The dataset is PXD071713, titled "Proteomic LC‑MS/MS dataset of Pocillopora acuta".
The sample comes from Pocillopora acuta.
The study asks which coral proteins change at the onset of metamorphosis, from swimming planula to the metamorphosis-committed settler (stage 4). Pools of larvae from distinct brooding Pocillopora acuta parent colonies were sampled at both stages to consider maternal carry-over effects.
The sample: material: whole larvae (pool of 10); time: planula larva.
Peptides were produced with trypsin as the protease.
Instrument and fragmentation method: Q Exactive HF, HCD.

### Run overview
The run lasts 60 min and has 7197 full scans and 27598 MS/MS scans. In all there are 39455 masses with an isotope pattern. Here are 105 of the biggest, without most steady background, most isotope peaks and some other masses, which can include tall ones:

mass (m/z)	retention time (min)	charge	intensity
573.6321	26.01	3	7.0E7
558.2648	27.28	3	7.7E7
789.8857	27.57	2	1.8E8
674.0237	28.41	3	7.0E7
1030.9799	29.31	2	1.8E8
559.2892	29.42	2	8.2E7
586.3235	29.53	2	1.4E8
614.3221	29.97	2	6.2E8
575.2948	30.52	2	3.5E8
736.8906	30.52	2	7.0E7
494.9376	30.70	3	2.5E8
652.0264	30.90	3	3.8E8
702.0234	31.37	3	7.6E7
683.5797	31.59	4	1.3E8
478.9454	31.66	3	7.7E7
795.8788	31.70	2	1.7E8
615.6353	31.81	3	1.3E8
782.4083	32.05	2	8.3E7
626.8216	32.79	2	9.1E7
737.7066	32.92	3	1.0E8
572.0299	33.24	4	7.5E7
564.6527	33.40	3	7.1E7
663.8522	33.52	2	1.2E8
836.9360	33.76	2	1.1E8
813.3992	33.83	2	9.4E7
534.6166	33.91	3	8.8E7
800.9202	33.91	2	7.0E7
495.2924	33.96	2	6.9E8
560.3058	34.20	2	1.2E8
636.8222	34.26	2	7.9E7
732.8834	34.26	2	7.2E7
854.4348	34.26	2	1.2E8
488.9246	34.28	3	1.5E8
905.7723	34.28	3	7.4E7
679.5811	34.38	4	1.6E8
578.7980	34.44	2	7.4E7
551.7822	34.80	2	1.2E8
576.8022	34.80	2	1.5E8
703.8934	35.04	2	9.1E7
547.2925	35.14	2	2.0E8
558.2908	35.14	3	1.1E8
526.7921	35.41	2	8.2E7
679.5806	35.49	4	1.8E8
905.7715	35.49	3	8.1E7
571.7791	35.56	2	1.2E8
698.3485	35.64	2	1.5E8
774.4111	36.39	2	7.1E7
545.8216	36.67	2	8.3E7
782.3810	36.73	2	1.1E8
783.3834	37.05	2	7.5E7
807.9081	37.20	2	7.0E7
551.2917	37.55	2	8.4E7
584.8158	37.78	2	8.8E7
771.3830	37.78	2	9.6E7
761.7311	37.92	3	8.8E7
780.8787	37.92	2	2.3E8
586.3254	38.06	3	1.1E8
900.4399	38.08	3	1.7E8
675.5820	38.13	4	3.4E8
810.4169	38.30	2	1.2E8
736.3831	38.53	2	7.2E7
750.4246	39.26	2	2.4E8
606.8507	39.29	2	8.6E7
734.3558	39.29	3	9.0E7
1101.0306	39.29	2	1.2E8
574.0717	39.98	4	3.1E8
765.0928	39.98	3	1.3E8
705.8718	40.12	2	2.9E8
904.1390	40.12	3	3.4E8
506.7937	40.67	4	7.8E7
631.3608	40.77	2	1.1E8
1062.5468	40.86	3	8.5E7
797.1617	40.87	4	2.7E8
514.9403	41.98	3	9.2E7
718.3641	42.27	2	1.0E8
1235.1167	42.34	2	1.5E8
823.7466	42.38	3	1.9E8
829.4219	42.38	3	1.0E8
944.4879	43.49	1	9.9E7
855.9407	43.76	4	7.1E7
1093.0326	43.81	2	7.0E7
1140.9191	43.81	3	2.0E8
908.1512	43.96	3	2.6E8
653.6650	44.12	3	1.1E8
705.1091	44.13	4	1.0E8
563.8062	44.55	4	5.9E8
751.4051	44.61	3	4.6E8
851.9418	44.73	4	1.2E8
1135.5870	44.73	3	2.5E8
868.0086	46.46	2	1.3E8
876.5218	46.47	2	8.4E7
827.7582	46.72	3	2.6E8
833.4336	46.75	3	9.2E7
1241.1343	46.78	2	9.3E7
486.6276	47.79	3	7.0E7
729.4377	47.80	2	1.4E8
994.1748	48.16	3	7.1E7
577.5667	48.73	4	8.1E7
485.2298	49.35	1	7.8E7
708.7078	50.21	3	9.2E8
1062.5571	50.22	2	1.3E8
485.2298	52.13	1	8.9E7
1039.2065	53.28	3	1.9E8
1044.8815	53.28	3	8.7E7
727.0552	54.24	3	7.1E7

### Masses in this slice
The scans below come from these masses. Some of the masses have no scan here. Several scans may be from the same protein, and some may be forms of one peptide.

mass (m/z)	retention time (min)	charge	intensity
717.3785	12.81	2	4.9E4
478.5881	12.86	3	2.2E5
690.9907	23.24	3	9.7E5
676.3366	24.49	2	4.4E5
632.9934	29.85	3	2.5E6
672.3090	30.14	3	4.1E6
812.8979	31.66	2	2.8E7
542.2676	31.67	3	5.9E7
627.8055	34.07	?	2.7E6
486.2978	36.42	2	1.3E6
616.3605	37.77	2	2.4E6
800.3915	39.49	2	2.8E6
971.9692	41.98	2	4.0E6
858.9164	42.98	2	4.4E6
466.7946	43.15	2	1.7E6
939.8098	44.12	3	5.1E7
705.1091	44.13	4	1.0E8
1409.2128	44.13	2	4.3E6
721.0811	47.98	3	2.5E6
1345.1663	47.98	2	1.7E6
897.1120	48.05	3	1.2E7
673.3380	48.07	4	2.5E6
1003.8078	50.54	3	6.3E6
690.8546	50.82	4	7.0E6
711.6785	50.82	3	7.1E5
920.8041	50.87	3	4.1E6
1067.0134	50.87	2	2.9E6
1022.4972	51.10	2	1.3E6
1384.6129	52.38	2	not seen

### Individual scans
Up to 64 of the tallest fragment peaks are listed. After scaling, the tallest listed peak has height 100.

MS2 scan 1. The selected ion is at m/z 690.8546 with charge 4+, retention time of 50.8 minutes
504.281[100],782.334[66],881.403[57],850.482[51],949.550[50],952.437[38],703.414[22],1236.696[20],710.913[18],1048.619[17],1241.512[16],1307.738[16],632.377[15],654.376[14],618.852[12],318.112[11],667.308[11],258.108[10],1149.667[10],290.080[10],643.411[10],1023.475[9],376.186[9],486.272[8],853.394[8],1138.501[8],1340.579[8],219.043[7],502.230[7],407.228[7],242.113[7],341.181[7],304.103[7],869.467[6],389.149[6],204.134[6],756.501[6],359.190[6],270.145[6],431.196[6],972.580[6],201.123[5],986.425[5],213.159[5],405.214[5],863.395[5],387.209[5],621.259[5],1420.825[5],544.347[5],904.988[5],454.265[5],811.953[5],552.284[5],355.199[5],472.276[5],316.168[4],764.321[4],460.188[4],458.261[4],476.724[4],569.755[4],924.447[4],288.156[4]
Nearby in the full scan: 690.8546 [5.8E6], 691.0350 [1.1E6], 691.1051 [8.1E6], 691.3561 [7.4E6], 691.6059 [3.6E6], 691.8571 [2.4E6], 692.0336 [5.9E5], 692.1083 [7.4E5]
Putative peptide: KFEFDDVAADCVLASTVVFAKPPYK, probability 0.99
Peak annotations:
504.281[100] y4,782.334[66] b6,881.403[57] b7,850.482[51] y7,949.550[50] y8,952.437[38] b8,703.414[22] y6,1236.696[20] y11,710.913[18] y13^2,1048.619[17] y9,1241.512[16] b11,1307.738[16] y12,632.377[15] y5,654.376[14] y12^2,618.852[12] y11^2,318.112[11] int(DCV),667.308[11] b5,258.108[10] int(AAD),1149.667[10] y10,290.080[10] int(ADC),643.411[10] ?,1023.475[9] b9,376.186[9] ?,486.272[8] y4-H2O,853.394[8] ?,1138.501[8] b10,1340.579[8] b12,219.043[7] int(DC),502.230[7] ?,407.228[7] y3,242.113[7] ?,341.181[7] ?,304.103[7] ?,869.467[6] y16^2,389.149[6] int(ADCV),204.134[6] ?,756.501[6] ?,359.190[6] int(ASTV),270.145[6] int(STV-H2O),431.196[6] int(DCVL),972.580[6] ?,201.123[5] int(TV),986.425[5] ?,213.159[5] int(VL),405.214[5] b3,863.395[5] b7-H2O,387.209[5] int(CVLA),621.259[5] b11^2,1420.825[5] y13,544.347[5] ?,904.988[5] y17^2,454.265[5] ?,811.953[5] y15^2,552.284[5] b4,355.199[5] ?,472.276[5] ?,316.168[4] int(CVL),764.321[4] b6-H2O,460.188[4] ?,458.261[4] ?,476.724[4] b8^2,569.755[4] b10^2,924.447[4] a8,288.156[4] int(STV)

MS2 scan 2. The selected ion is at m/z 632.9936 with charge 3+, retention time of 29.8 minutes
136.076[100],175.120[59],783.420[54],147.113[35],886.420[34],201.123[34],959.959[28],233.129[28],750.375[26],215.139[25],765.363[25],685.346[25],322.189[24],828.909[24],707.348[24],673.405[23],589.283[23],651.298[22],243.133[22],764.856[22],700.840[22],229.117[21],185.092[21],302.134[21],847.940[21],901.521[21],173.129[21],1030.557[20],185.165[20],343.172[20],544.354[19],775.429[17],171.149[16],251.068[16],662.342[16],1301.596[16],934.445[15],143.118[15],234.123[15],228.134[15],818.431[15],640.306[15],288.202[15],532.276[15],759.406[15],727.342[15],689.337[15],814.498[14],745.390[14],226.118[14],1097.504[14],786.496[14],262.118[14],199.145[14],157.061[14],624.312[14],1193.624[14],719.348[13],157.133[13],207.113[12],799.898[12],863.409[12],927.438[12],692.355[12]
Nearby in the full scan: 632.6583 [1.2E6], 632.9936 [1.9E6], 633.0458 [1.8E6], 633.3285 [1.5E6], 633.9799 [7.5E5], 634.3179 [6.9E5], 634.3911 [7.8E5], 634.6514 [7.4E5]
Putative peptide: TTEPVRDLPENIDELR, probability 0.90; or PYKQWYEDLEQIKR isolated at M+1, probability 0.05
More than one sequence is compatible with the scan.
Peak annotations (best match):
136.076[100] ?,175.120[59] y1,783.420[54] y13^2,147.113[35] ?,886.420[34] ?,201.123[34] ?,959.959[28] ?,233.129[28] ?,750.375[26] ?,215.139[25] ?,765.363[25] ?,685.346[25] ?,322.189[24] ?,828.909[24] ?,707.348[24] ?,673.405[23] ?,589.283[23] ?,651.298[22] ?,243.133[22] ?,764.856[22] ?,700.840[22] ?,229.117[21] ?,185.092[21] b2-H2O,302.134[21] ?,847.940[21] y14^2,901.521[21] ?,173.129[21] ?,1030.557[20] ?,185.165[20] ?,343.172[20] ?,544.354[19] ?,775.429[17] ?,171.149[16] ?,251.068[16] ?,662.342[16] ?,1301.596[16] ?,934.445[15] ?,143.118[15] ?,234.123[15] ?,228.134[15] ?,818.431[15] ?,640.306[15] ?,288.202[15] y2,532.276[15] y4,759.406[15] y6,727.342[15] ?,689.337[15] ?,814.498[14] ?,745.390[14] ?,226.118[14] ?,1097.504[14] ?,786.496[14] ?,262.118[14] ?,199.145[14] ?,157.061[14] ?,624.312[14] ?,1193.624[14] ?,719.348[13] ?,157.133[13] ?,207.113[12] ?,799.898[12] ?,863.409[12] ?,927.438[12] ?,692.355[12] ?
Another precursor seems to contribute: SDVVVVGFYADKESDAAK, charge 3, m/z 633.98; its peaks: y1 147.113, b3 302.134, y8 863.409, y9 934.445, y12 1301.596

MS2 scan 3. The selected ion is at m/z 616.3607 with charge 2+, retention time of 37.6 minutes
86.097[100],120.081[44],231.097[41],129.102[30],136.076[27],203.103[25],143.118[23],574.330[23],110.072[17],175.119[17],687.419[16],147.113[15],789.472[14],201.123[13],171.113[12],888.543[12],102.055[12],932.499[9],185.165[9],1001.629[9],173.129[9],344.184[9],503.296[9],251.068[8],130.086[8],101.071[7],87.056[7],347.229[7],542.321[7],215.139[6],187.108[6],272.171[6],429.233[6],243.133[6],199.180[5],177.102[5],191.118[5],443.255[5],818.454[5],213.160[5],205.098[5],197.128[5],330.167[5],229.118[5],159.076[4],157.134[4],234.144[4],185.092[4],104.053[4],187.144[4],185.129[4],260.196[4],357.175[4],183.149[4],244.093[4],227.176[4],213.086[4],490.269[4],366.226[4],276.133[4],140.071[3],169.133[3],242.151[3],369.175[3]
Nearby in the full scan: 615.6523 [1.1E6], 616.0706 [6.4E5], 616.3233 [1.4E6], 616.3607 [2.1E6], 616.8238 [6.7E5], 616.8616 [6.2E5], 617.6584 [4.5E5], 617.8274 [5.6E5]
Putative peptide: TEIVTDLILSK, probability 0.99
Peak annotations:
86.097[100] imm(L/I),120.081[44] ?,231.097[41] b2,129.102[30] y1-H2O,136.076[27] ?,203.103[25] a2,143.118[23] ?,574.330[23] ?,110.072[17] ?,175.119[17] ?,687.419[16] ?,147.113[15] y1,789.472[14] y7,201.123[13] ?,171.113[12] ?,888.543[12] y8,102.055[12] imm(E),932.499[9] ?,185.165[9] ?,1001.629[9] y9,173.129[9] ?,344.184[9] b3,503.296[9] ?,251.068[8] ?,130.086[8] y1-NH3,101.071[7] ?,87.056[7] ?,347.229[7] y3,542.321[7] ?,215.139[6] ?,187.108[6] ?,272.171[6] ?,429.233[6] int(IVTD),243.133[6] ?,199.180[5] ?,177.102[5] ?,191.118[5] ?,443.255[5] b4,818.454[5] ?,213.160[5] ?,205.098[5] ?,197.128[5] ?,330.167[5] int(TDL),229.118[5] ?,159.076[4] ?,157.134[4] ?,234.144[4] y2,185.092[4] ?,104.053[4] ?,187.144[4] ?,185.129[4] ?,260.196[4] ?,357.175[4] ?,183.149[4] ?,244.093[4] ?,227.176[4] ?,213.086[4] b2-H2O,490.269[4] ?,366.226[4] ?,276.133[4] ?,140.071[3] ?,169.133[3] ?,242.151[3] ?,369.175[3] ?
Another precursor seems to contribute: GLENMIASLQR, charge 2, m/z 616.33; its peaks: b2 171.113, y1 175.119, y4 503.296, y5 574.330, y6 687.419, y7 818.454, y8 932.499

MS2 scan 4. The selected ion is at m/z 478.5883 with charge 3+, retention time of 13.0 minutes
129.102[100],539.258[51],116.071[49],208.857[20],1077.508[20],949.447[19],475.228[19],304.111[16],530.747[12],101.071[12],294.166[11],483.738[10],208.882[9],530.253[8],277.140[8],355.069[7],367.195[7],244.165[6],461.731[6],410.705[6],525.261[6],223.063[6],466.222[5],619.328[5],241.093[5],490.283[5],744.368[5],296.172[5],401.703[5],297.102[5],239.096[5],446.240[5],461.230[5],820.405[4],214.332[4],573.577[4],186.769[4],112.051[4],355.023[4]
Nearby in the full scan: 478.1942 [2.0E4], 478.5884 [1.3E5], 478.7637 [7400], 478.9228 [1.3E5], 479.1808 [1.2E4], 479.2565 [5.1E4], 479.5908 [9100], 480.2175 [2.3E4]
Putative peptide: HRPVENSEQIKP, probability 0.99
Peak annotations:
129.102[100] ?,539.258[51] b9^2,116.071[49] y1,208.857[20] ?,1077.508[20] b9,949.447[19] b8,475.228[19] b8^2,304.111[16] ?,530.747[12] b9-NH3^2,101.071[12] imm(Q),294.166[11] b2,483.738[10] ?,208.882[9] ?,530.253[8] b9-H2O^2,277.140[8] b2-NH3,355.069[7] ?,367.195[7] b6^2,244.165[6] y2,461.731[6] ?,410.705[6] b7^2,525.261[6] ?,223.063[6] ?,466.222[5] b8-H2O^2,619.328[5] b5,241.093[5] ?,490.283[5] b4,744.368[5] ?,296.172[5] ?,401.703[5] b7-H2O^2,297.102[5] ?,239.096[5] ?,446.240[5] ?,461.230[5] ?,820.405[4] b7,214.332[4] ?,573.577[4] ?,186.769[4] ?,112.051[4] ?,355.023[4] ?

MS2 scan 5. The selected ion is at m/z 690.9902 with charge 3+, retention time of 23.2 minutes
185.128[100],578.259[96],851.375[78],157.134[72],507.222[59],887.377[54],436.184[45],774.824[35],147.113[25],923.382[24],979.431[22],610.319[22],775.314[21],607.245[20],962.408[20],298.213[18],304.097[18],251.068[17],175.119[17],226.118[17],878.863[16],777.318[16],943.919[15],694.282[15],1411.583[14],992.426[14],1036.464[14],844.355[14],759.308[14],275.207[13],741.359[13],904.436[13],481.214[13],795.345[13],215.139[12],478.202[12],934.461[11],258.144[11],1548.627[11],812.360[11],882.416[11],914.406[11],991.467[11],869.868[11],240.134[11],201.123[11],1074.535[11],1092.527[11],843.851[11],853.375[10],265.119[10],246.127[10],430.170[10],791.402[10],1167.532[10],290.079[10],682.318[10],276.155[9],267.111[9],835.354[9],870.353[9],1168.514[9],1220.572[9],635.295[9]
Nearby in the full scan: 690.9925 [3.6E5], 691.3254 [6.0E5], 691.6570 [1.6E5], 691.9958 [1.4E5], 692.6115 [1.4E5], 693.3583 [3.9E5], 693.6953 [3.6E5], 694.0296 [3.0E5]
Putative peptide: ALLPQHDESTQC[Carbamidomethyl]LAAC[Carbamidomethyl]EK, probability 0.99
Peak annotations:
185.128[100] b2,578.259[96] y5,851.375[78] y7,157.134[72] a2,507.222[59] y4,887.377[54] y15^2,436.184[45] y3,774.824[35] y13^2,147.113[25] y1,923.382[24] ?,979.431[22] y8,610.319[22] ?,775.314[21] ?,607.245[20] int(PQHDE),962.408[20] y8-NH3,298.213[18] b3,304.097[18] ?,251.068[17] ?,175.119[17] ?,226.118[17] int(PQ),878.863[16] y15-NH3^2,777.318[16] ?,943.919[15] y16^2,694.282[15] int(PQHDES),1411.583[14] y12,992.426[14] ?,1036.464[14] ?,844.355[14] ?,759.308[14] ?,275.207[13] ?,741.359[13] ?,904.436[13] ?,481.214[13] y8-H2O^2,795.345[13] ?,215.139[12] ?,478.202[12] int(PQHD),934.461[11] ?,258.144[11] y2-H2O,1548.627[11] y13,812.360[11] ?,882.416[11] ?,914.406[11] ?,991.467[11] ?,869.868[11] ?,240.134[11] ?,201.123[11] ?,1074.535[11] ?,1092.527[11] b10,843.851[11] ?,853.375[10] ?,265.119[10] ?,246.127[10] ?,430.170[10] ?,791.402[10] ?,1167.532[10] ?,290.079[10] int(C[Carbamidomethyl]E),682.318[10] ?,276.155[9] y2,267.111[9] ?,835.354[9] ?,870.353[9] ?,1168.514[9] ?,1220.572[9] b11,635.295[9] ?

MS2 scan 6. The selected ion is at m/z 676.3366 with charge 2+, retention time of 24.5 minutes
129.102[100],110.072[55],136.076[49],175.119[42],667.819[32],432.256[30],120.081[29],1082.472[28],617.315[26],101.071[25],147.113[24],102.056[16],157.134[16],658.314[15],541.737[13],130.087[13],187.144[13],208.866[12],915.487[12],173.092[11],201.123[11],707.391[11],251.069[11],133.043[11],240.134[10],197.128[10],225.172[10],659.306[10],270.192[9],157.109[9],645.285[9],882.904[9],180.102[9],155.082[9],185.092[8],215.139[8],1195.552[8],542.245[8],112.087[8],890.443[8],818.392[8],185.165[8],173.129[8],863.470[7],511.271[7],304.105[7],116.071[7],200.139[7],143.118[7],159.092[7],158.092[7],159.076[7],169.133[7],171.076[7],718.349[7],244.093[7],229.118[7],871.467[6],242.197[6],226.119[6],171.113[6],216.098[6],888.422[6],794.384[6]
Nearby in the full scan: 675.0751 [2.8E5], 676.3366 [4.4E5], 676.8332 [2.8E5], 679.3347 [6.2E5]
Putative peptide: RIPGGPEFC[Carbamidomethyl]YR, probability 0.90
Peak annotations:
129.102[100] ?,110.072[55] ?,136.076[49] imm(Y),175.119[42] y1,667.819[32] parent-NH3^2,432.256[30] ?,120.081[29] imm(F),1082.472[28] y9,617.315[26] ?,101.071[25] ?,147.113[24] ?,102.056[16] imm(E),157.134[16] ?,658.314[15] ?,541.737[13] y9^2,130.087[13] ?,187.144[13] ?,208.866[12] ?,915.487[12] ?,173.092[11] ?,201.123[11] ?,707.391[11] b7,251.069[11] ?,133.043[11] imm(C(cam)),240.134[10] ?,197.128[10] ?,225.172[10] ?,659.306[10] ?,270.192[9] b2,157.109[9] y1-H2O,645.285[9] y4,882.904[9] ?,180.102[9] ?,155.082[9] ?,185.092[8] ?,215.139[8] ?,1195.552[8] y10,542.245[8] ?,112.087[8] imm(R-NH3),890.443[8] ?,818.392[8] ?,185.165[8] ?,173.129[8] ?,863.470[7] ?,511.271[7] ?,304.105[7] ?,116.071[7] ?,200.139[7] ?,143.118[7] ?,159.092[7] ?,158.092[7] y1-NH3,159.076[7] ?,169.133[7] ?,171.076[7] ?,718.349[7] ?,244.093[7] ?,229.118[7] ?,871.467[6] ?,242.197[6] a2,226.119[6] ?,171.113[6] ?,216.098[6] ?,888.422[6] ?,794.384[6] ?

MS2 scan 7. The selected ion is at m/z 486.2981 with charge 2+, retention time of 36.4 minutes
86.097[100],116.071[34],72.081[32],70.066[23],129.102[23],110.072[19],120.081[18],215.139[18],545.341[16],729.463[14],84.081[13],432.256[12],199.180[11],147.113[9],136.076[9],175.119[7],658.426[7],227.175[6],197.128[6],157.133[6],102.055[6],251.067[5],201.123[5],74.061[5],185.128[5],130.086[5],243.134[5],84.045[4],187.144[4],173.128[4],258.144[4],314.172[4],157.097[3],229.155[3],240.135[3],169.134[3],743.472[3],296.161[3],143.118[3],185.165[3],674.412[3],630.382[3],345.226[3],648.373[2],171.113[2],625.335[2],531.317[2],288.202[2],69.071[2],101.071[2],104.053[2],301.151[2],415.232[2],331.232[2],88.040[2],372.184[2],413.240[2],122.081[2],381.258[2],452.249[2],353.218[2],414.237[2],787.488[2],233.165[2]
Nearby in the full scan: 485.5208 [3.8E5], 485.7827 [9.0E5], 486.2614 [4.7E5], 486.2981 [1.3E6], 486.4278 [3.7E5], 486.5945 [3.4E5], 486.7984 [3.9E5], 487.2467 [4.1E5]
Putative peptide: EIALLSGIR, probability 0.99
Peak annotations:
86.097[100] imm(L/I),116.071[34] ?,72.081[32] ?,70.066[23] ?,129.102[23] ?,110.072[19] ?,120.081[18] ?,215.139[18] a2,545.341[16] y5,729.463[14] y7,84.081[13] ?,432.256[12] y4,199.180[11] ?,147.113[9] ?,136.076[9] ?,175.119[7] y1,658.426[7] y6,227.175[6] ?,197.128[6] ?,157.133[6] ?,102.055[6] a1,251.067[5] ?,201.123[5] ?,74.061[5] ?,185.128[5] ?,130.086[5] ?,243.134[5] b2,84.045[4] imm(E-H2O),187.144[4] ?,173.128[4] ?,258.144[4] int(LSG),314.172[4] b3,157.097[3] ?,229.155[3] ?,240.135[3] int(LSG-H2O),169.134[3] ?,743.472[3] ?,296.161[3] b3-H2O,143.118[3] ?,185.165[3] ?,674.412[3] ?,630.382[3] ?,345.226[3] y3,648.373[2] ?,171.113[2] ?,625.335[2] ?,531.317[2] ?,288.202[2] y2,69.071[2] ?,101.071[2] ?,104.053[2] ?,301.151[2] ?,415.232[2] y4-NH3,331.232[2] ?,88.040[2] ?,372.184[2] ?,413.240[2] ?,122.081[2] ?,381.258[2] ?,452.249[2] ?,353.218[2] ?,414.237[2] ?,787.488[2] ?,233.165[2] ?
Another precursor seems to contribute: ILIVAELAK, charge 2, m/z 485.32; its peaks: y1 147.113, b2 227.175, y3 331.232, y5 531.317, y6 630.382, y7 743.472

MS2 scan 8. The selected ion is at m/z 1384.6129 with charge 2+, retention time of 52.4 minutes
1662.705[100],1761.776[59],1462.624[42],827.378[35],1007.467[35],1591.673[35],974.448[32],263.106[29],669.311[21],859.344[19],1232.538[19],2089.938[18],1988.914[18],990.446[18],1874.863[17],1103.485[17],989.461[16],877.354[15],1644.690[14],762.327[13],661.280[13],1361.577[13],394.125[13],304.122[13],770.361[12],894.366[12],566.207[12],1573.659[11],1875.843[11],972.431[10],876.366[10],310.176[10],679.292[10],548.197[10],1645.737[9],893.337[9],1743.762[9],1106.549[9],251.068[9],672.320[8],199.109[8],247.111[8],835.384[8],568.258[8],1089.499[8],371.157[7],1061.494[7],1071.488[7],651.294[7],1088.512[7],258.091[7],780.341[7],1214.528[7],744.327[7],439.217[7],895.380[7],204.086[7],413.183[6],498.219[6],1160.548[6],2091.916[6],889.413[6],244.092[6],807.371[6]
Putative peptide: TAYDDLTNLVAETEEEFGTTEEYK, probability 0.99
Peak annotations:
1662.705[100] y14,1761.776[59] y15,1462.624[42] y12,827.378[35] y7,1007.467[35] b9,1591.673[35] y13,974.448[32] y8,263.106[29] ?,669.311[21] y5,859.344[19] ?,1232.538[19] y10,2089.938[18] y18,1988.914[18] y17,990.446[18] b9-NH3,1874.863[17] y16,1103.485[17] y9,989.461[16] b9-H2O,877.354[15] b8-NH3,1644.690[14] y14-H2O,762.327[13] b7-H2O,661.280[13] b6-H2O,1361.577[13] y11,394.125[13] int(YDD),304.122[13] ?,770.361[12] y6,894.366[12] b8,566.207[12] b5,1573.659[11] y13-H2O,1875.843[11] ?,972.431[10] ?,876.366[10] b8-H2O,310.176[10] y2,679.292[10] b6,548.197[10] b5-H2O,1645.737[9] ?,893.337[9] ?,1743.762[9] y15-H2O,1106.549[9] b10,251.068[9] ?,672.320[8] ?,199.109[8] ?,247.111[8] ?,835.384[8] ?,568.258[8] y4,1089.499[8] b10-NH3,371.157[7] ?,1061.494[7] ?,1071.488[7] ?,651.294[7] y5-H2O,1088.512[7] b10-H2O,258.091[7] ?,780.341[7] b7,1214.528[7] y10-H2O,744.327[7] ?,439.217[7] y3,895.380[7] ?,204.086[7] ?,413.183[6] ?,498.219[6] ?,1160.548[6] b11-NH3,2091.916[6] ?,889.413[6] ?,244.092[6] ?,807.371[6] ?

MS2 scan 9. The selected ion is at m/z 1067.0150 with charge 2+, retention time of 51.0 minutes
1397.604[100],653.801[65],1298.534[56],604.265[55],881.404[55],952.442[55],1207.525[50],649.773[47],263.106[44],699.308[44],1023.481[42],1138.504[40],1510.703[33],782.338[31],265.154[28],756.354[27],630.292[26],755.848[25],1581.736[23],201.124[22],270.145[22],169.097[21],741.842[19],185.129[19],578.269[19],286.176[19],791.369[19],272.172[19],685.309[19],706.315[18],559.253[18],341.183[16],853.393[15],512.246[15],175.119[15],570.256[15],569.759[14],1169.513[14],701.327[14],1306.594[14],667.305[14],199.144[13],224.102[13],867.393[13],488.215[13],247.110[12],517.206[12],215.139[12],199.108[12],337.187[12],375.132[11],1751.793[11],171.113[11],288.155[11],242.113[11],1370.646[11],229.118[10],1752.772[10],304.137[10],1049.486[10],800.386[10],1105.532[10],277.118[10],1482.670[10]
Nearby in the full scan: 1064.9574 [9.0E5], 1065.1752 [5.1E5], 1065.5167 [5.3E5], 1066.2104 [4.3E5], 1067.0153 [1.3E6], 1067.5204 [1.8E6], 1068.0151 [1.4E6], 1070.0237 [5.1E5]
Against scan 1, this peptide measures about 627.37 Da lighter. The peaks in common include scan 1's b5, b6, b7, b8, b9, b10 and b10^2.
Putative peptide: KFEFDDVAADC[Carbamidomethyl]VLASTVVF, probability 0.95
Peak annotations:
1397.604[100] b12,653.801[65] ?,1298.534[56] b11,604.265[55] ?,881.404[55] b7,952.442[55] b8,1207.525[50] ?,649.773[47] b11^2,263.106[44] ?,699.308[44] b12^2,1023.481[42] b9,1138.504[40] b10,1510.703[33] b13,782.338[31] b6,265.154[28] y2,756.354[27] b13^2 M+1,630.292[26] ?,755.848[25] b13^2,1581.736[23] b14,201.124[22] int(TV),270.145[22] int(STV-H2O),169.097[21] ?,741.842[19] ?,185.129[19] int(LA),578.269[19] ?,286.176[19] ?,791.369[19] b14^2,272.172[19] ?,685.309[19] ?,706.315[18] ?,559.253[18] ?,341.183[16] ?,853.393[15] ?,512.246[15] b9^2,175.119[15] ?,570.256[15] b10^2 M+1,569.759[14] b10^2,1169.513[14] ?,701.327[14] ?,1306.594[14] ?,667.305[14] b5,199.144[13] int(VV),224.102[13] ?,867.393[13] ?,488.215[13] int(DC[Carbamidomethyl]VL),247.110[12] ?,517.206[12] ?,215.139[12] ?,199.108[12] ?,337.187[12] ?,375.132[11] int(DC[Carbamidomethyl]V),1751.793[11] b16-H2O,171.113[11] int(VA),288.155[11] int(STV),242.113[11] ?,1370.646[11] ?,229.118[10] ?,1752.772[10] b16-NH3,304.137[10] ?,1049.486[10] ?,800.386[10] ?,1105.532[10] ?,277.118[10] int(FE),1482.670[10] ?

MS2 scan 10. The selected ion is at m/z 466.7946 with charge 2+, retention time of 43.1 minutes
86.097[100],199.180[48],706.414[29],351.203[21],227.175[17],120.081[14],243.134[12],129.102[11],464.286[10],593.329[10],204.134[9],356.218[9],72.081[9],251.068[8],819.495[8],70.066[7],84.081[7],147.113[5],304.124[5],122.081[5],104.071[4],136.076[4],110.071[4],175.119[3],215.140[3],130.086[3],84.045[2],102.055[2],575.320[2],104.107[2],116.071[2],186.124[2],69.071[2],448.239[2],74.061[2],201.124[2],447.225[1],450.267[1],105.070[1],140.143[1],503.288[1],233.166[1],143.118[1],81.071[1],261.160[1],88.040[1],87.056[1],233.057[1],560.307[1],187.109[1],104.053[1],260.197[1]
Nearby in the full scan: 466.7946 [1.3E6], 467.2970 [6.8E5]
Putative peptide: LLLEIFGK, probability 0.99
Peak annotations:
86.097[100] imm(L/I),199.180[48] a2,706.414[29] y6,351.203[21] y3,227.175[17] b2,120.081[14] imm(F),243.134[12] int(LE),129.102[11] y1-H2O,464.286[10] y4,593.329[10] y5,204.134[9] y2,356.218[9] int(LLE),72.081[9] ?,251.068[8] ?,819.495[8] y7,70.066[7] ?,84.081[7] imm(K-NH3),147.113[5] y1,304.124[5] ?,122.081[5] ?,104.071[4] ?,136.076[4] ?,110.071[4] ?,175.119[3] ?,215.140[3] int(LE-CO),130.086[3] y1-NH3,84.045[2] imm(E-H2O),102.055[2] imm(E),575.320[2] y5-H2O,104.107[2] ?,116.071[2] ?,186.124[2] y2-H2O,69.071[2] ?,448.239[2] ?,74.061[2] ?,201.124[2] ?,447.225[1] int(EIFG),450.267[1] ?,105.070[1] ?,140.143[1] ?,503.288[1] int(LEIF),233.166[1] int(IF-CO),143.118[1] ?,81.071[1] ?,261.160[1] int(IF),88.040[1] ?,87.056[1] ?,233.057[1] ?,560.307[1] ?,187.109[1] y2-NH3,104.053[1] ?,260.197[1] ?

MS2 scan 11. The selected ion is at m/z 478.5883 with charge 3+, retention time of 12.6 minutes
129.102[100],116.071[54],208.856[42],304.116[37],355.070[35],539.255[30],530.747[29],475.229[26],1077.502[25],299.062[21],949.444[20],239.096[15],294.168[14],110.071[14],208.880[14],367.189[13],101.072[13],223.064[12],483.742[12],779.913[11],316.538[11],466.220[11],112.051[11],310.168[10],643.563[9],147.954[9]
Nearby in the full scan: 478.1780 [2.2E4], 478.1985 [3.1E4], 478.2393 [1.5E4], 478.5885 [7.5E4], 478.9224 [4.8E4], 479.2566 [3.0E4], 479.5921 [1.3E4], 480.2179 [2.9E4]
Same precursor as scan 4 and at about the same time. The peaks in common include that scan's b2, b6^2, b8, b8^2, b9, b9^2 and y1.
Putative peptide: HRPVENSEQIKP, probability 0.99
Peak annotations:
129.102[100] ?,116.071[54] y1,208.856[42] ?,304.116[37] ?,355.070[35] ?,539.255[30] b9^2,530.747[29] b9-NH3^2,475.229[26] b8^2,1077.502[25] b9,299.062[21] ?,949.444[20] b8,239.096[15] ?,294.168[14] b2,110.071[14] imm(H),208.880[14] ?,367.189[13] b6^2,101.072[13] imm(Q),223.064[12] ?,483.742[12] ?,779.913[11] ?,316.538[11] ?,466.220[11] b8-H2O^2,112.051[11] ?,310.168[10] b5^2,643.563[9] ?,147.954[9] ?

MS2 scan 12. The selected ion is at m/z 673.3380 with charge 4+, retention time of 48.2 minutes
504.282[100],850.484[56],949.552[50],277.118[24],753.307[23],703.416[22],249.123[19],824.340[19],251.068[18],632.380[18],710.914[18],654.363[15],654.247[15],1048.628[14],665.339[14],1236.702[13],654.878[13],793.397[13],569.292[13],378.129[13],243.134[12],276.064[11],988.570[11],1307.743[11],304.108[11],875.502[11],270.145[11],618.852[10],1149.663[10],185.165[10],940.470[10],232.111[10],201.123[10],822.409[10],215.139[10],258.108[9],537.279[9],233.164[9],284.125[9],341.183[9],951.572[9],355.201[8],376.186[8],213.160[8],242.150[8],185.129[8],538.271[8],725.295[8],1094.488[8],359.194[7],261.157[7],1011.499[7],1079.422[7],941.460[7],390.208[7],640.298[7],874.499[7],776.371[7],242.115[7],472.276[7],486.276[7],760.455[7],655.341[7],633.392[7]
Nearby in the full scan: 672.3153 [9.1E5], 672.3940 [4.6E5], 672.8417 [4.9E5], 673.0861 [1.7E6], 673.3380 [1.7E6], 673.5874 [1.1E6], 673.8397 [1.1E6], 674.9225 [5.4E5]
Putative peptide: FEFDDVAADC[Carbamidomethyl]VLASTVVFAKPPYK isolated at M+1, probability 0.99
Peak annotations:
504.282[100] y4,850.484[56] y7,949.552[50] y8,277.118[24] b2,753.307[23] b6,703.416[22] y6,249.123[19] a2,824.340[19] b7,251.068[18] ?,632.380[18] y5,710.914[18] y13^2,654.363[15] y12^2,654.247[15] b5,1048.628[14] y9,665.339[14] ?,1236.702[13] y11,654.878[13] ?,793.397[13] ?,569.292[13] ?,378.129[13] int(FDD),243.134[12] ?,276.064[11] int(DC[Carbamidomethyl]),988.570[11] ?,1307.743[11] y12,304.108[11] ?,875.502[11] ?,270.145[11] ?,618.852[10] y11^2,1149.663[10] y10,185.165[10] int(VL-CO),940.470[10] ?,232.111[10] ?,201.123[10] int(TV),822.409[10] ?,215.139[10] ?,258.108[9] int(AAD),537.279[9] ?,233.164[9] ?,284.125[9] ?,341.183[9] ?,951.572[9] ?,355.201[8] ?,376.186[8] ?,213.160[8] int(VL),242.150[8] int(VAA),185.129[8] int(LA),538.271[8] ?,725.295[8] ?,1094.488[8] ?,359.194[7] int(ASTV),261.157[7] ?,1011.499[7] ?,1079.422[7] ?,941.460[7] ?,390.208[7] y3-NH3,640.298[7] ?,874.499[7] ?,776.371[7] ?,242.115[7] ?,472.276[7] ?,486.276[7] ?,760.455[7] y14^2,655.341[7] ?,633.392[7] ?

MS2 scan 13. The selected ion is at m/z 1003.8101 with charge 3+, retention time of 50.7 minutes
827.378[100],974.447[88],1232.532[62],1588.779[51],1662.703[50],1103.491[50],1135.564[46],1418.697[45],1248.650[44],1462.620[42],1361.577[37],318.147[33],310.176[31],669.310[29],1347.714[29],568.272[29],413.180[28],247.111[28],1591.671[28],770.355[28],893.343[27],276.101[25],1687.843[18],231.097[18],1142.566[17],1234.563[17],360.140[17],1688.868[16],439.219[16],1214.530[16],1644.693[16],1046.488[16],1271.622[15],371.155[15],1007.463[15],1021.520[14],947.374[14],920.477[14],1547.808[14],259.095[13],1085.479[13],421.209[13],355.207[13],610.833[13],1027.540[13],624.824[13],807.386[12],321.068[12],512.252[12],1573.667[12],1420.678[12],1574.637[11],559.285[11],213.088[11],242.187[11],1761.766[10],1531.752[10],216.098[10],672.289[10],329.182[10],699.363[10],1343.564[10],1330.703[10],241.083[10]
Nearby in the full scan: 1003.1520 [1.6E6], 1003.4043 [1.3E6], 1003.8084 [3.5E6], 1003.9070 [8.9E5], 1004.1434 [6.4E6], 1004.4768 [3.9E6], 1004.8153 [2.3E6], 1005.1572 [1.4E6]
Compared with scan 8, the neutral mass is about 241.20 Da heavier. Recurring here: scan 8's y8, y9, y10, y11, y12, y13, y14 and y15. Moved by the same mass: that scan's b5 to 807.386 (b7 here), b6 to 920.477 (b8 here), b7 to 1021.520 (b9 here), b8 to 1135.564 (b10 here), b9 to 1248.650 (b11 here).
Putative peptide: LKTAYDDLTNLVAETEEEFGTTEEYK, probability 0.99
Peak annotations:
827.378[100] y7,974.447[88] y8,1232.532[62] y10,1588.779[51] ?,1662.703[50] y14,1103.491[50] y9,1135.564[46] b10,1418.697[45] ?,1248.650[44] b11,1462.620[42] y12,1361.577[37] y11,318.147[33] ?,310.176[31] y2,669.310[29] y5,1347.714[29] b12,568.272[29] ?,413.180[28] ?,247.111[28] ?,1591.671[28] y13,770.355[28] y6,893.343[27] ?,276.101[25] ?,1687.843[18] ?,231.097[18] int(ET),1142.566[17] ?,1234.563[17] ?,360.140[17] int(ETE),1688.868[16] ?,439.219[16] y3,1214.530[16] y10-H2O,1644.693[16] y14-H2O,1046.488[16] ?,1271.622[15] ?,371.155[15] ?,1007.463[15] ?,1021.520[14] b9,947.374[14] ?,920.477[14] b8,1547.808[14] b14,259.095[13] int(EE),1085.479[13] y9-H2O,421.209[13] y3-H2O,355.207[13] ?,610.833[13] ?,1027.540[13] ?,624.824[13] b11^2,807.386[12] b7,321.068[12] ?,512.252[12] ?,1573.667[12] y13-H2O,1420.678[12] ?,1574.637[11] y13-NH3,559.285[11] b10-H2O^2,213.088[11] int(ET-H2O),242.187[11] b2,1761.766[10] y15,1531.752[10] ?,216.098[10] int(TN),672.289[10] y11-H2O^2,329.182[10] int(LTN),699.363[10] ?,1343.564[10] y11-H2O,1330.703[10] b12-NH3,241.083[10] int(EE-H2O)

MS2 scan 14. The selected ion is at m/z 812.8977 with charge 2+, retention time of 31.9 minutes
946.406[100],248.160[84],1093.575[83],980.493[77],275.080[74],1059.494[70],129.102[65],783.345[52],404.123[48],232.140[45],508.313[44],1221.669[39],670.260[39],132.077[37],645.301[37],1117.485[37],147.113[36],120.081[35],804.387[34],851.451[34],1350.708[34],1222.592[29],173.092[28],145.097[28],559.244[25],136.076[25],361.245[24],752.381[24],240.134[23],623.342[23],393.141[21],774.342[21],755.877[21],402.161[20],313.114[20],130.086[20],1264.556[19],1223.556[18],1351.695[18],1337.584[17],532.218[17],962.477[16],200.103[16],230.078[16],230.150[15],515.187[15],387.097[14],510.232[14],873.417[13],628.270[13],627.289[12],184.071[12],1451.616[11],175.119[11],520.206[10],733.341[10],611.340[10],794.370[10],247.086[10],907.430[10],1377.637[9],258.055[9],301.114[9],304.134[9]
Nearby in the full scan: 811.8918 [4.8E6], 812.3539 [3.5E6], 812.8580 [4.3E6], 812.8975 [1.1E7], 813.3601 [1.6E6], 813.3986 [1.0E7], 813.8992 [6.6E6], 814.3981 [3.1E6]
Putative peptide: NC[Carbamidomethyl]EKIEVEDFLTK, probability 0.99
Peak annotations:
946.406[100] ?,248.160[84] y2,1093.575[83] y9,980.493[77] y8,275.080[74] b2,1059.494[70] ?,129.102[65] y1-H2O,783.345[52] ?,404.123[48] b3,232.140[45] ?,508.313[44] y4,1221.669[39] y10,670.260[39] ?,132.077[37] ?,645.301[37] b5,1117.485[37] b9,147.113[36] y1,120.081[35] imm(F),804.387[34] parent-NH3^2,851.451[34] y7,1350.708[34] y11,1222.592[29] ?,173.092[28] ?,145.097[28] ?,559.244[25] b9^2,136.076[25] ?,361.245[24] y3,752.381[24] y6,240.134[23] ?,623.342[23] y5,393.141[21] ?,774.342[21] b6,755.877[21] y12^2,402.161[20] ?,313.114[20] ?,130.086[20] y1-NH3,1264.556[19] b10,1223.556[18] ?,1351.695[18] ?,1337.584[17] ?,532.218[17] b4,962.477[16] y8-H2O,200.103[16] ?,230.078[16] ?,230.150[15] y2-H2O,515.187[15] b4-NH3,387.097[14] b3-NH3,510.232[14] ?,873.417[13] b7,628.270[13] b5-NH3,627.289[12] b5-H2O,184.071[12] ?,1451.616[11] ?,175.119[11] ?,520.206[10] ?,733.341[10] ?,611.340[10] y10^2,794.370[10] ?,247.086[10] a2,907.430[10] ?,1377.637[9] b11,258.055[9] b2-NH3,301.114[9] ?,304.134[9] ?

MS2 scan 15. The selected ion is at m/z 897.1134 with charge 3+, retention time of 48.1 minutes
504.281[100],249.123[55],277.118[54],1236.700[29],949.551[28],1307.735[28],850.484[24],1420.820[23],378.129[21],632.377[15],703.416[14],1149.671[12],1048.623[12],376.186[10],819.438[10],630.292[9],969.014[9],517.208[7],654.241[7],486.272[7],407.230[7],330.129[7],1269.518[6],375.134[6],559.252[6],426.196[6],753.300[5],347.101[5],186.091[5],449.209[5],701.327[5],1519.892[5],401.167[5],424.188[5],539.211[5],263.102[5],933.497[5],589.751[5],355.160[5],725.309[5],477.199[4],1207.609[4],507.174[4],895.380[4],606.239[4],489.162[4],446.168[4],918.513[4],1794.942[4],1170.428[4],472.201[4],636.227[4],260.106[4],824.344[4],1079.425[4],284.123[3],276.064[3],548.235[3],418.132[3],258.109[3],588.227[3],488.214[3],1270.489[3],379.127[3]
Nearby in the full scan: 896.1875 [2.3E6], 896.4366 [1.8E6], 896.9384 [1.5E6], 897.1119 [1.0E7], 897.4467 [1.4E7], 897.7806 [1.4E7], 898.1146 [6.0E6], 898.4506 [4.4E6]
Relative to scan 1, the neutral mass is about 71.07 Da lighter. The peaks in common include scan 1's y6, y7, y8, y9, y10, y11, y12 and y13. Moved by the same mass: that scan's b11 to 1170.428 (b10 here), b12 to 1269.518 (b11 here).
Putative peptide: FEFDDVAADC[Carbamidomethyl]VLASTVVFAKPPYK, probability 0.99
Peak annotations:
504.281[100] y4,249.123[55] a2,277.118[54] b2,1236.700[29] y11,949.551[28] y8,1307.735[28] y12,850.484[24] y7,1420.820[23] y13,378.129[21] int(FDD),632.377[15] y5,703.416[14] y6,1149.671[12] y10,1048.623[12] y9,376.186[10] ?,819.438[10] ?,630.292[9] ?,969.014[9] y18^2,517.208[7] ?,654.241[7] b5,486.272[7] y4-H2O,407.230[7] y3,330.129[7] int(DDV),1269.518[6] b11,375.134[6] int(DC[Carbamidomethyl]V),559.252[6] ?,426.196[6] ?,753.300[5] b6,347.101[5] int(ADC[Carbamidomethyl]),186.091[5] ?,449.209[5] ?,701.327[5] ?,1519.892[5] y14,401.167[5] int(DDVA),424.188[5] b3,539.211[5] b4,263.102[5] int(FD),933.497[5] y17^2,589.751[5] ?,355.160[5] ?,725.309[5] a6,477.199[4] int(FDDV),1207.609[4] ?,507.174[4] int(EFDD),895.380[4] b8,606.239[4] ?,489.162[4] ?,446.168[4] int(ADC[Carbamidomethyl]V),918.513[4] ?,1794.942[4] y16,1170.428[4] b10,472.201[4] ?,636.227[4] b5-H2O,260.106[4] int(C[Carbamidomethyl]V),824.344[4] b7,1079.425[4] ?,284.123[3] ?,276.064[3] int(DC[Carbamidomethyl]),548.235[3] ?,418.132[3] ?,258.109[3] int(AAD),588.227[3] ?,488.214[3] int(DC[Carbamidomethyl]VL),1270.489[3] ?,379.127[3] ?

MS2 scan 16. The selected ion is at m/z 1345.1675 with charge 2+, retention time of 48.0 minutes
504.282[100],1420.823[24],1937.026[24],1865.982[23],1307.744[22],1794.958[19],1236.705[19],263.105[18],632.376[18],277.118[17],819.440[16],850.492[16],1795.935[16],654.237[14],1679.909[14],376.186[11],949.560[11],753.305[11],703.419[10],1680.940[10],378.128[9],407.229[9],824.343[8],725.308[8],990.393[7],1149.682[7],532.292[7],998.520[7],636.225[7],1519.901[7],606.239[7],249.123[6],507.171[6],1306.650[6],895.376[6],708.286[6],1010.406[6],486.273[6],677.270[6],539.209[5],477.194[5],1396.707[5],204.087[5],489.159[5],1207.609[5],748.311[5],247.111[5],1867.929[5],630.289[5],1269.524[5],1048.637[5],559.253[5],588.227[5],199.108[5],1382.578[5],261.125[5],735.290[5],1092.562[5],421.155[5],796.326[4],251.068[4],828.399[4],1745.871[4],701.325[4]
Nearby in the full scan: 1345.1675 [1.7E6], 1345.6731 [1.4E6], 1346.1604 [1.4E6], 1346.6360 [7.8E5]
Same neutral mass as scan 15, at another charge and at about the same time. Recurring here: scan 15's y8, y9, y10, y11, y12, y13, y14 and y16.
Putative peptide: FEFDDVAADC[Carbamidomethyl]VLASTVVFAKPPYK, probability 0.99
Peak annotations:
504.282[100] y4,1420.823[24] y13,1937.026[24] y18,1865.982[23] y17,1307.744[22] y12,1794.958[19] y16,1236.705[19] y11,263.105[18] int(FD),632.376[18] y5,277.118[17] b2,819.440[16] ?,850.492[16] y7,1795.935[16] ?,654.237[14] b5,1679.909[14] y15,376.186[11] ?,949.560[11] y8,753.305[11] b6,703.419[10] y6,1680.940[10] ?,378.128[9] int(FDD),407.229[9] y3,824.343[8] b7,725.308[8] ?,990.393[7] ?,1149.682[7] y10,532.292[7] ?,998.520[7] ?,636.225[7] b5-H2O,1519.901[7] y14,606.239[7] ?,249.123[6] a2,507.171[6] int(EFDD),1306.650[6] ?,895.376[6] b8,708.286[6] ?,1010.406[6] b9,486.273[6] y4-H2O,677.270[6] ?,539.209[5] b4,477.194[5] ?,1396.707[5] ?,204.087[5] ?,489.159[5] ?,1207.609[5] ?,748.311[5] ?,247.111[5] ?,1867.929[5] ?,630.289[5] ?,1269.524[5] b11,1048.637[5] y9,559.253[5] ?,588.227[5] ?,199.108[5] ?,1382.578[5] b12,261.125[5] int(PY),735.290[5] b6-H2O,1092.562[5] ?,421.155[5] ?,796.326[4] ?,251.068[4] ?,828.399[4] ?,1745.871[4] ?,701.325[4] ?

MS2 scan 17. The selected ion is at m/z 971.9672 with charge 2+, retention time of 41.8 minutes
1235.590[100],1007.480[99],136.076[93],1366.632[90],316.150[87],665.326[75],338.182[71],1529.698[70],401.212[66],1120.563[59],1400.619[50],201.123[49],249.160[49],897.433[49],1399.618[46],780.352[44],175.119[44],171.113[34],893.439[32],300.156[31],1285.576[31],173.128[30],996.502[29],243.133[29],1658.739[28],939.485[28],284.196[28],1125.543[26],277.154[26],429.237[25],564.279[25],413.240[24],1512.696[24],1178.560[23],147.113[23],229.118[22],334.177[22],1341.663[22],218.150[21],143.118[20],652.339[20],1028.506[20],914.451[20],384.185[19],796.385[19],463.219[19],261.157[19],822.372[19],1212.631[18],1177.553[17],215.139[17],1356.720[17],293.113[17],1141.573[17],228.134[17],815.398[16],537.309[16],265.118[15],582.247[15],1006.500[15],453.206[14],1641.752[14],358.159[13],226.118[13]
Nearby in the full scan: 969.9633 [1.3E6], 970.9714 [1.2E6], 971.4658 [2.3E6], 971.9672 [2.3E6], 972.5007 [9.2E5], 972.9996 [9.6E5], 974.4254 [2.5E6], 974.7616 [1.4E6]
Putative peptide: LGIEYMDINLDTYPER isolated at M+1, probability 0.99
Peak annotations:
1235.590[100] y10,1007.480[99] y8,136.076[93] imm(Y),1366.632[90] y11,316.150[87] ?,665.326[75] y5,338.182[71] ?,1529.698[70] y12,401.212[66] y3,1120.563[59] y9,1400.619[50] ?,201.123[49] int(DI-CO),249.160[49] ?,897.433[49] ?,1399.618[46] ?,780.352[44] y6,175.119[44] y1,171.113[34] b2,893.439[32] y7,300.156[31] int(GIE),1285.576[31] ?,173.128[30] ?,996.502[29] ?,243.133[29] int(IE),1658.739[28] y13,939.485[28] ?,284.196[28] b3,1125.543[26] ?,277.154[26] ?,429.237[25] ?,564.279[25] y4,413.240[24] b4,1512.696[24] ?,1178.560[23] ?,147.113[23] ?,229.118[22] int(DI),334.177[22] ?,1341.663[22] ?,218.150[21] ?,143.118[20] a2,652.339[20] ?,1028.506[20] ?,914.451[20] ?,384.185[19] y3-NH3,796.385[19] ?,463.219[19] int(GIEY),261.157[19] ?,822.372[19] b7,1212.631[18] ?,1177.553[17] ?,215.139[17] int(IE-CO),1356.720[17] ?,293.113[17] int(EY),1141.573[17] ?,228.134[17] int(IN),815.398[16] ?,537.309[16] ?,265.118[15] int(TY),582.247[15] ?,1006.500[15] ?,453.206[14] ?,1641.752[14] ?,358.159[13] ?,226.118[13] ?

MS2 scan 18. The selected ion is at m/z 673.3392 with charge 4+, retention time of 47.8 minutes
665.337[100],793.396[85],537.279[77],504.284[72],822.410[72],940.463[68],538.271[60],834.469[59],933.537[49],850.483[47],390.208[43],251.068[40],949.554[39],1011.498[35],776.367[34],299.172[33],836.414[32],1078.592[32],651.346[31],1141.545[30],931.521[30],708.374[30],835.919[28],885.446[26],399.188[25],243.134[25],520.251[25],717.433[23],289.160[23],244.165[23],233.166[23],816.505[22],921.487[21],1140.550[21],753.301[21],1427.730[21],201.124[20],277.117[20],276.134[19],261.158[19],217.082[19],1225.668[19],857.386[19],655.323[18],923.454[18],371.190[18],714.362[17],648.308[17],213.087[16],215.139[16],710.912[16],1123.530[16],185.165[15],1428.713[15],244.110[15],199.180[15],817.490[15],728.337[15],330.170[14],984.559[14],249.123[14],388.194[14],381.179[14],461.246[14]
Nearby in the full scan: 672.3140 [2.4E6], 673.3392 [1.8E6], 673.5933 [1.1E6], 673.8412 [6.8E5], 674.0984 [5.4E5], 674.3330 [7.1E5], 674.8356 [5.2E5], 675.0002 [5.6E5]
Putative peptide: FEFDDVAADC[Carbamidomethyl]VLASTVVFAKPPYK isolated at M+1, probability 0.90
Peak annotations:
665.337[100] ?,793.396[85] ?,537.279[77] ?,504.284[72] y4,822.410[72] ?,940.463[68] ?,538.271[60] ?,834.469[59] ?,933.537[49] ?,850.483[47] y7,390.208[43] y3-NH3,251.068[40] ?,949.554[39] y8,1011.498[35] ?,776.367[34] ?,299.172[33] ?,836.414[32] ?,1078.592[32] ?,651.346[31] ?,1141.545[30] ?,931.521[30] ?,708.374[30] ?,835.919[28] ?,885.446[26] ?,399.188[25] ?,243.134[25] ?,520.251[25] ?,717.433[23] ?,289.160[23] ?,244.165[23] ?,233.166[23] ?,816.505[22] ?,921.487[21] ?,1140.550[21] ?,753.301[21] b6,1427.730[21] ?,201.124[20] ?,277.117[20] b2,276.134[19] ?,261.158[19] ?,217.082[19] ?,1225.668[19] ?,857.386[19] ?,655.323[18] ?,923.454[18] ?,371.190[18] ?,714.362[17] ?,648.308[17] ?,213.087[16] ?,215.139[16] ?,710.912[16] y13^2,1123.530[16] ?,185.165[15] ?,1428.713[15] ?,244.110[15] ?,199.180[15] ?,817.490[15] ?,728.337[15] ?,330.170[14] ?,984.559[14] ?,249.123[14] a2,388.194[14] ?,381.179[14] ?,461.246[14] ?

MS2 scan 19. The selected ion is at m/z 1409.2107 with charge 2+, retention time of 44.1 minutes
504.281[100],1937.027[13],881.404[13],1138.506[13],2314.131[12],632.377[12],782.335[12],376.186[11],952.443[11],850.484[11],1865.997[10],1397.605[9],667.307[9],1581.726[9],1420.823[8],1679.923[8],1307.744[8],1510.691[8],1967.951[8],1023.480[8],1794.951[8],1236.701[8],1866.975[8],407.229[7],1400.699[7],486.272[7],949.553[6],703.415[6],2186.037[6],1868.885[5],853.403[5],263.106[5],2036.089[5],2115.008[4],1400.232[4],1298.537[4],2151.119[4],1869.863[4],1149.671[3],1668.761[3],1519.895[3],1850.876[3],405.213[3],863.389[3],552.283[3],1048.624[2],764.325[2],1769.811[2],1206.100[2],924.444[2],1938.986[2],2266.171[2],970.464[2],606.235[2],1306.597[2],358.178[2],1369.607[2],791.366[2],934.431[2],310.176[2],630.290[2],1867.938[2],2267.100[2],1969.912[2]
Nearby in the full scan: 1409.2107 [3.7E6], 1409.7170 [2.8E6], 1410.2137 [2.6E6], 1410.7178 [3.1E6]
Compared with scan 1, the neutral mass is about 57.02 Da heavier. Recurring here: scan 1's y6, y7, y8, y9, y10, y11, y12 and y13. Moved by the same mass: that scan's b11 to 1298.537, b12 to 1397.605.
Putative peptide: KFEFDDVAADC[Carbamidomethyl]VLASTVVFAKPPYK, probability 0.99
Peak annotations:
504.281[100] y4,1937.027[13] y18,881.404[13] b7,1138.506[13] b10,2314.131[12] b21,632.377[12] y5,782.335[12] b6,376.186[11] ?,952.443[11] b8,850.484[11] y7,1865.997[10] y17,1397.605[9] b12,667.307[9] b5,1581.726[9] b14,1420.823[8] y13,1679.923[8] y15,1307.744[8] y12,1510.691[8] b13,1967.951[8] b18,1023.480[8] b9,1794.951[8] y16,1236.701[8] y11,1866.975[8] ?,407.229[7] y3,1400.699[7] parent-NH3^2,486.272[7] y4-H2O,949.553[6] y8,703.415[6] y6,2186.037[6] b20,1868.885[5] b17,853.403[5] ?,263.106[5] ?,2036.089[5] y19,2115.008[4] b19,1400.232[4] ?,1298.537[4] b11,2151.119[4] y20,1869.863[4] ?,1149.671[3] y10,1668.761[3] b15,1519.895[3] y14,1850.876[3] b17-H2O,405.213[3] b3,863.389[3] b7-H2O,552.283[3] b4,1048.624[2] y9,764.325[2] b6-H2O,1769.811[2] b16,1206.100[2] b22^2,924.444[2] a8,1938.986[2] ?,2266.171[2] y21,970.464[2] ?,606.235[2] ?,1306.597[2] ?,358.178[2] int(PPY),1369.607[2] a12,791.366[2] b14^2,934.431[2] b8-H2O,310.176[2] y2,630.290[2] ?,1867.938[2] ?,2267.100[2] ?,1969.912[2] ?

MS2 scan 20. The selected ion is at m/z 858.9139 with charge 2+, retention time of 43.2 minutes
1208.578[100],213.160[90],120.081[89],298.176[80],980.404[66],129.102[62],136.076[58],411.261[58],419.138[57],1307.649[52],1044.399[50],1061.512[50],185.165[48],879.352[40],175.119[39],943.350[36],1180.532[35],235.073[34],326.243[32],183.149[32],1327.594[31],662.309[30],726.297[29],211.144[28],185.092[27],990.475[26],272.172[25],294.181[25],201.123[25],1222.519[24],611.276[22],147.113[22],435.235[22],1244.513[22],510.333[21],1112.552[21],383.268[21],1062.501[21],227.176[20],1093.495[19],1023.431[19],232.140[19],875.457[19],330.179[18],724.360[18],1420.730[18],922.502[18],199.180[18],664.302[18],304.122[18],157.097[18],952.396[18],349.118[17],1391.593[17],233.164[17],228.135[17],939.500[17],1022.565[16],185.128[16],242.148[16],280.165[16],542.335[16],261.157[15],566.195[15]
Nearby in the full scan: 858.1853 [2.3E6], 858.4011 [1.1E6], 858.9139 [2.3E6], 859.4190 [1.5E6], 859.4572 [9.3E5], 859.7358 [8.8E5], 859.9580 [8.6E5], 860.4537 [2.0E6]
Putative peptide: VIIFSITGC[Carbamidomethyl]PFC[Carbamidomethyl]M[Oxidation]R, probability 0.99
Peak annotations:
1208.578[100] ?,213.160[90] b2,120.081[89] imm(F),298.176[80] ?,980.404[66] y8-CH4SO,129.102[62] ?,136.076[58] ?,411.261[58] ?,419.138[57] ?,1307.649[52] ?,1044.399[50] y8,1061.512[50] ?,185.165[48] a2,879.352[40] y7-CH4SO,175.119[39] y1,943.350[36] y7,1180.532[35] ?,235.073[34] ?,326.243[32] b3,183.149[32] ?,1327.594[31] y11-CH4SO,662.309[30] y5-CH4SO,726.297[29] y5,211.144[28] ?,185.092[27] ?,990.475[26] ?,272.172[25] ?,294.181[25] ?,201.123[25] ?,1222.519[24] ?,611.276[22] ?,147.113[22] ?,435.235[22] ?,1244.513[22] y10,510.333[21] ?,1112.552[21] ?,383.268[21] ?,1062.501[21] ?,227.176[20] ?,1093.495[19] y9-CH4SO,1023.431[19] ?,232.140[19] ?,875.457[19] ?,330.179[18] ?,724.360[18] ?,1420.730[18] ?,922.502[18] ?,199.180[18] ?,664.302[18] ?,304.122[18] ?,157.097[18] ?,952.396[18] ?,349.118[17] ?,1391.593[17] y11,233.164[17] ?,228.135[17] ?,939.500[17] ?,1022.565[16] ?,185.128[16] ?,242.148[16] ?,280.165[16] ?,542.335[16] b5-H2O,261.157[15] ?,566.195[15] ?

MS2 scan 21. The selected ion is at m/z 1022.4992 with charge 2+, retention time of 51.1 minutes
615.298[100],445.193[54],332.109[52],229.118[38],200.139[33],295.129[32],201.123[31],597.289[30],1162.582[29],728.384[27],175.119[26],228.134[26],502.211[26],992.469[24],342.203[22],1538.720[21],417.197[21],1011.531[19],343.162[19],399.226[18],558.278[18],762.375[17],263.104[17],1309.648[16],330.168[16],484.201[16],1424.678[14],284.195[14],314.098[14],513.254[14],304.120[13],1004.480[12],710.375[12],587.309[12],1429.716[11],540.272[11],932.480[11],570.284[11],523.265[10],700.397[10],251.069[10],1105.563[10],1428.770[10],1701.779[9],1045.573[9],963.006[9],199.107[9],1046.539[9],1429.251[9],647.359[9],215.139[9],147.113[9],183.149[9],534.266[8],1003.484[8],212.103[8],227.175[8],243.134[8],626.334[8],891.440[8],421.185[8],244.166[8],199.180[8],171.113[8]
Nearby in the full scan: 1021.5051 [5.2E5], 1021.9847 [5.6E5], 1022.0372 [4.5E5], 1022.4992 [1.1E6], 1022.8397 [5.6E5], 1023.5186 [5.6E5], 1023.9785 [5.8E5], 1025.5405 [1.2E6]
Putative peptide: DILYNDFGLTEDIIMDR isolated at M+1, probability 0.99
Peak annotations:
615.298[100] ?,445.193[54] ?,332.109[52] ?,229.118[38] b2,200.139[33] ?,295.129[32] ?,201.123[31] a2,597.289[30] ?,1162.582[29] y10,728.384[27] ?,175.119[26] y1,228.134[26] ?,502.211[26] ?,992.469[24] y8,342.203[22] b3,1538.720[21] y13,417.197[21] ?,1011.531[19] ?,343.162[19] ?,399.226[18] ?,558.278[18] ?,762.375[17] y6,263.104[17] ?,1309.648[16] y11,330.168[16] ?,484.201[16] ?,1424.678[14] y12,284.195[14] ?,314.098[14] ?,513.254[14] ?,304.120[13] ?,1004.480[12] ?,710.375[12] ?,587.309[12] ?,1429.716[11] ?,540.272[11] ?,932.480[11] ?,570.284[11] ?,523.265[10] ?,700.397[10] ?,251.069[10] ?,1105.563[10] y9,1428.770[10] ?,1701.779[9] y14,1045.573[9] ?,963.006[9] ?,199.107[9] ?,1046.539[9] ?,1429.251[9] ?,647.359[9] y5,215.139[9] ?,147.113[9] ?,183.149[9] ?,534.266[8] y4,1003.484[8] ?,212.103[8] ?,227.175[8] ?,243.134[8] ?,626.334[8] ?,891.440[8] y7,421.185[8] y3,244.166[8] ?,199.180[8] ?,171.113[8] ?

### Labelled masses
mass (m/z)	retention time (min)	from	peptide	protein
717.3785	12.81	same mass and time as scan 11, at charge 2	HRPVENSEQIKP	Uncharacterized protein (A0A3M6U8U5)
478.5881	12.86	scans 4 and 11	HRPVENSEQIKP	Uncharacterized protein (A0A3M6U8U5)
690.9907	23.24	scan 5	ALLPQHDESTQC[Carbamidomethyl]LAAC[Carbamidomethyl]EK	Uncharacterized protein (A0A3M6U8U5)
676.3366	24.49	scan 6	RIPGGPEFC[Carbamidomethyl]YR	Uncharacterized protein (A0A3M6U8U5)
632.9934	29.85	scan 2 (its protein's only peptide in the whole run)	TTEPVRDLPENIDELR	SURF1-like protein (A0A3M6V2K4) (rests on one peptide)
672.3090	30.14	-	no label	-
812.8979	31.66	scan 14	NC[Carbamidomethyl]EKIEVEDFLTK	Uncharacterized protein (A0A3M6U8U5)
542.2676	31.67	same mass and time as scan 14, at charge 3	NC[Carbamidomethyl]EKIEVEDFLTK	Uncharacterized protein (A0A3M6U8U5)
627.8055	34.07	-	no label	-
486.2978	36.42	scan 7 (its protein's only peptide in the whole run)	EIALLSGIR	SEC7 domain-containing protein (A0A3M6UP22) (rests on one peptide)
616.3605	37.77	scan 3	TEIVTDLILSK	Dehydrogenase/reductase SDR family member 1 (A0A3M6U7Y4)
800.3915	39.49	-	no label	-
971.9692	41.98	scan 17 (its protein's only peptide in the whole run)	LGIEYMDINLDTYPER isolated at M+1	DEP domain-containing protein (A0A3M6UHV9) (rests on one peptide)
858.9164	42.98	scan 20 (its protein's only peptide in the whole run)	VIIFSITGC[Carbamidomethyl]PFC[Carbamidomethyl]M[Oxidation]R	DEP domain-containing protein (A0A3M6UHV9) (rests on one peptide)
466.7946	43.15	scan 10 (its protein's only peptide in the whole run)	LLLEIFGK	EF-hand domain-containing protein (A0A3M6UMF0) (rests on one peptide)
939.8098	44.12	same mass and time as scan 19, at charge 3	KFEFDDVAADC[Carbamidomethyl]VLASTVVFAKPPYK	Uncharacterized protein (A0A3M6U8U5)
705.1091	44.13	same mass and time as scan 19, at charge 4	KFEFDDVAADC[Carbamidomethyl]VLASTVVFAKPPYK	Uncharacterized protein (A0A3M6U8U5)
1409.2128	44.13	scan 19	KFEFDDVAADC[Carbamidomethyl]VLASTVVFAKPPYK	Uncharacterized protein (A0A3M6U8U5)
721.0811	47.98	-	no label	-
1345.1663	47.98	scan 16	FEFDDVAADC[Carbamidomethyl]VLASTVVFAKPPYK	Uncharacterized protein (A0A3M6U8U5)
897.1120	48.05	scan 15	FEFDDVAADC[Carbamidomethyl]VLASTVVFAKPPYK	Uncharacterized protein (A0A3M6U8U5)
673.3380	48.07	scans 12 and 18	FEFDDVAADC[Carbamidomethyl]VLASTVVFAKPPYK isolated at M+1	Uncharacterized protein (A0A3M6U8U5)
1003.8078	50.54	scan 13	LKTAYDDLTNLVAETEEEFGTTEEYK	Tubulin-specific chaperone A (A0A3M6UEM3)
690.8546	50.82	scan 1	KFEFDDVAADCVLASTVVFAKPPYK	Uncharacterized protein (A0A3M6U8U5)
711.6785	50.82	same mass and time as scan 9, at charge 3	KFEFDDVAADC[Carbamidomethyl]VLASTVVF	Uncharacterized protein (A0A3M6U8U5)
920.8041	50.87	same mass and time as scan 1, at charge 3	KFEFDDVAADCVLASTVVFAKPPYK	Uncharacterized protein (A0A3M6U8U5)
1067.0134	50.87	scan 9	KFEFDDVAADC[Carbamidomethyl]VLASTVVF	Uncharacterized protein (A0A3M6U8U5)
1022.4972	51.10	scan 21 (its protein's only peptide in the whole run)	DILYNDFGLTEDIIMDR isolated at M+1	EF-hand domain-containing protein (A0A3M6UMF0) (rests on one peptide)
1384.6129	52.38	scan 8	TAYDDLTNLVAETEEEFGTTEEYK	Tubulin-specific chaperone A (A0A3M6UEM3)

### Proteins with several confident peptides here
- Scans 1, 4, 5, 6, 9, 11, 12, 14, 15, 16, 18 and 19: 7 peptides of Uncharacterized protein (pdam_00002946, A0A3M6U8U5, Pocillopora damicornis). These scans cover residues 55-85, 91-115, 143-153 and 166-177 of its 177 residues.
- Scans 8 and 13: 2 peptides of Tubulin-specific chaperone A (pdam_00004743, A0A3M6UEM3, Pocillopora damicornis). These scans cover residues 73-98 of its 111 residues.
- Scans 10 and 21: 2 peptides of EF-hand domain-containing protein (pdam_00018599, A0A3M6UMF0, Pocillopora damicornis). These scans cover residues 51-67 and 175-182 of its 200 residues.
- Scans 17 and 20: 2 peptides of DEP domain-containing protein (pdam_00020219, A0A3M6UHV9, Pocillopora damicornis). These scans cover residues 16-29 and 37-52 of its 493 residues.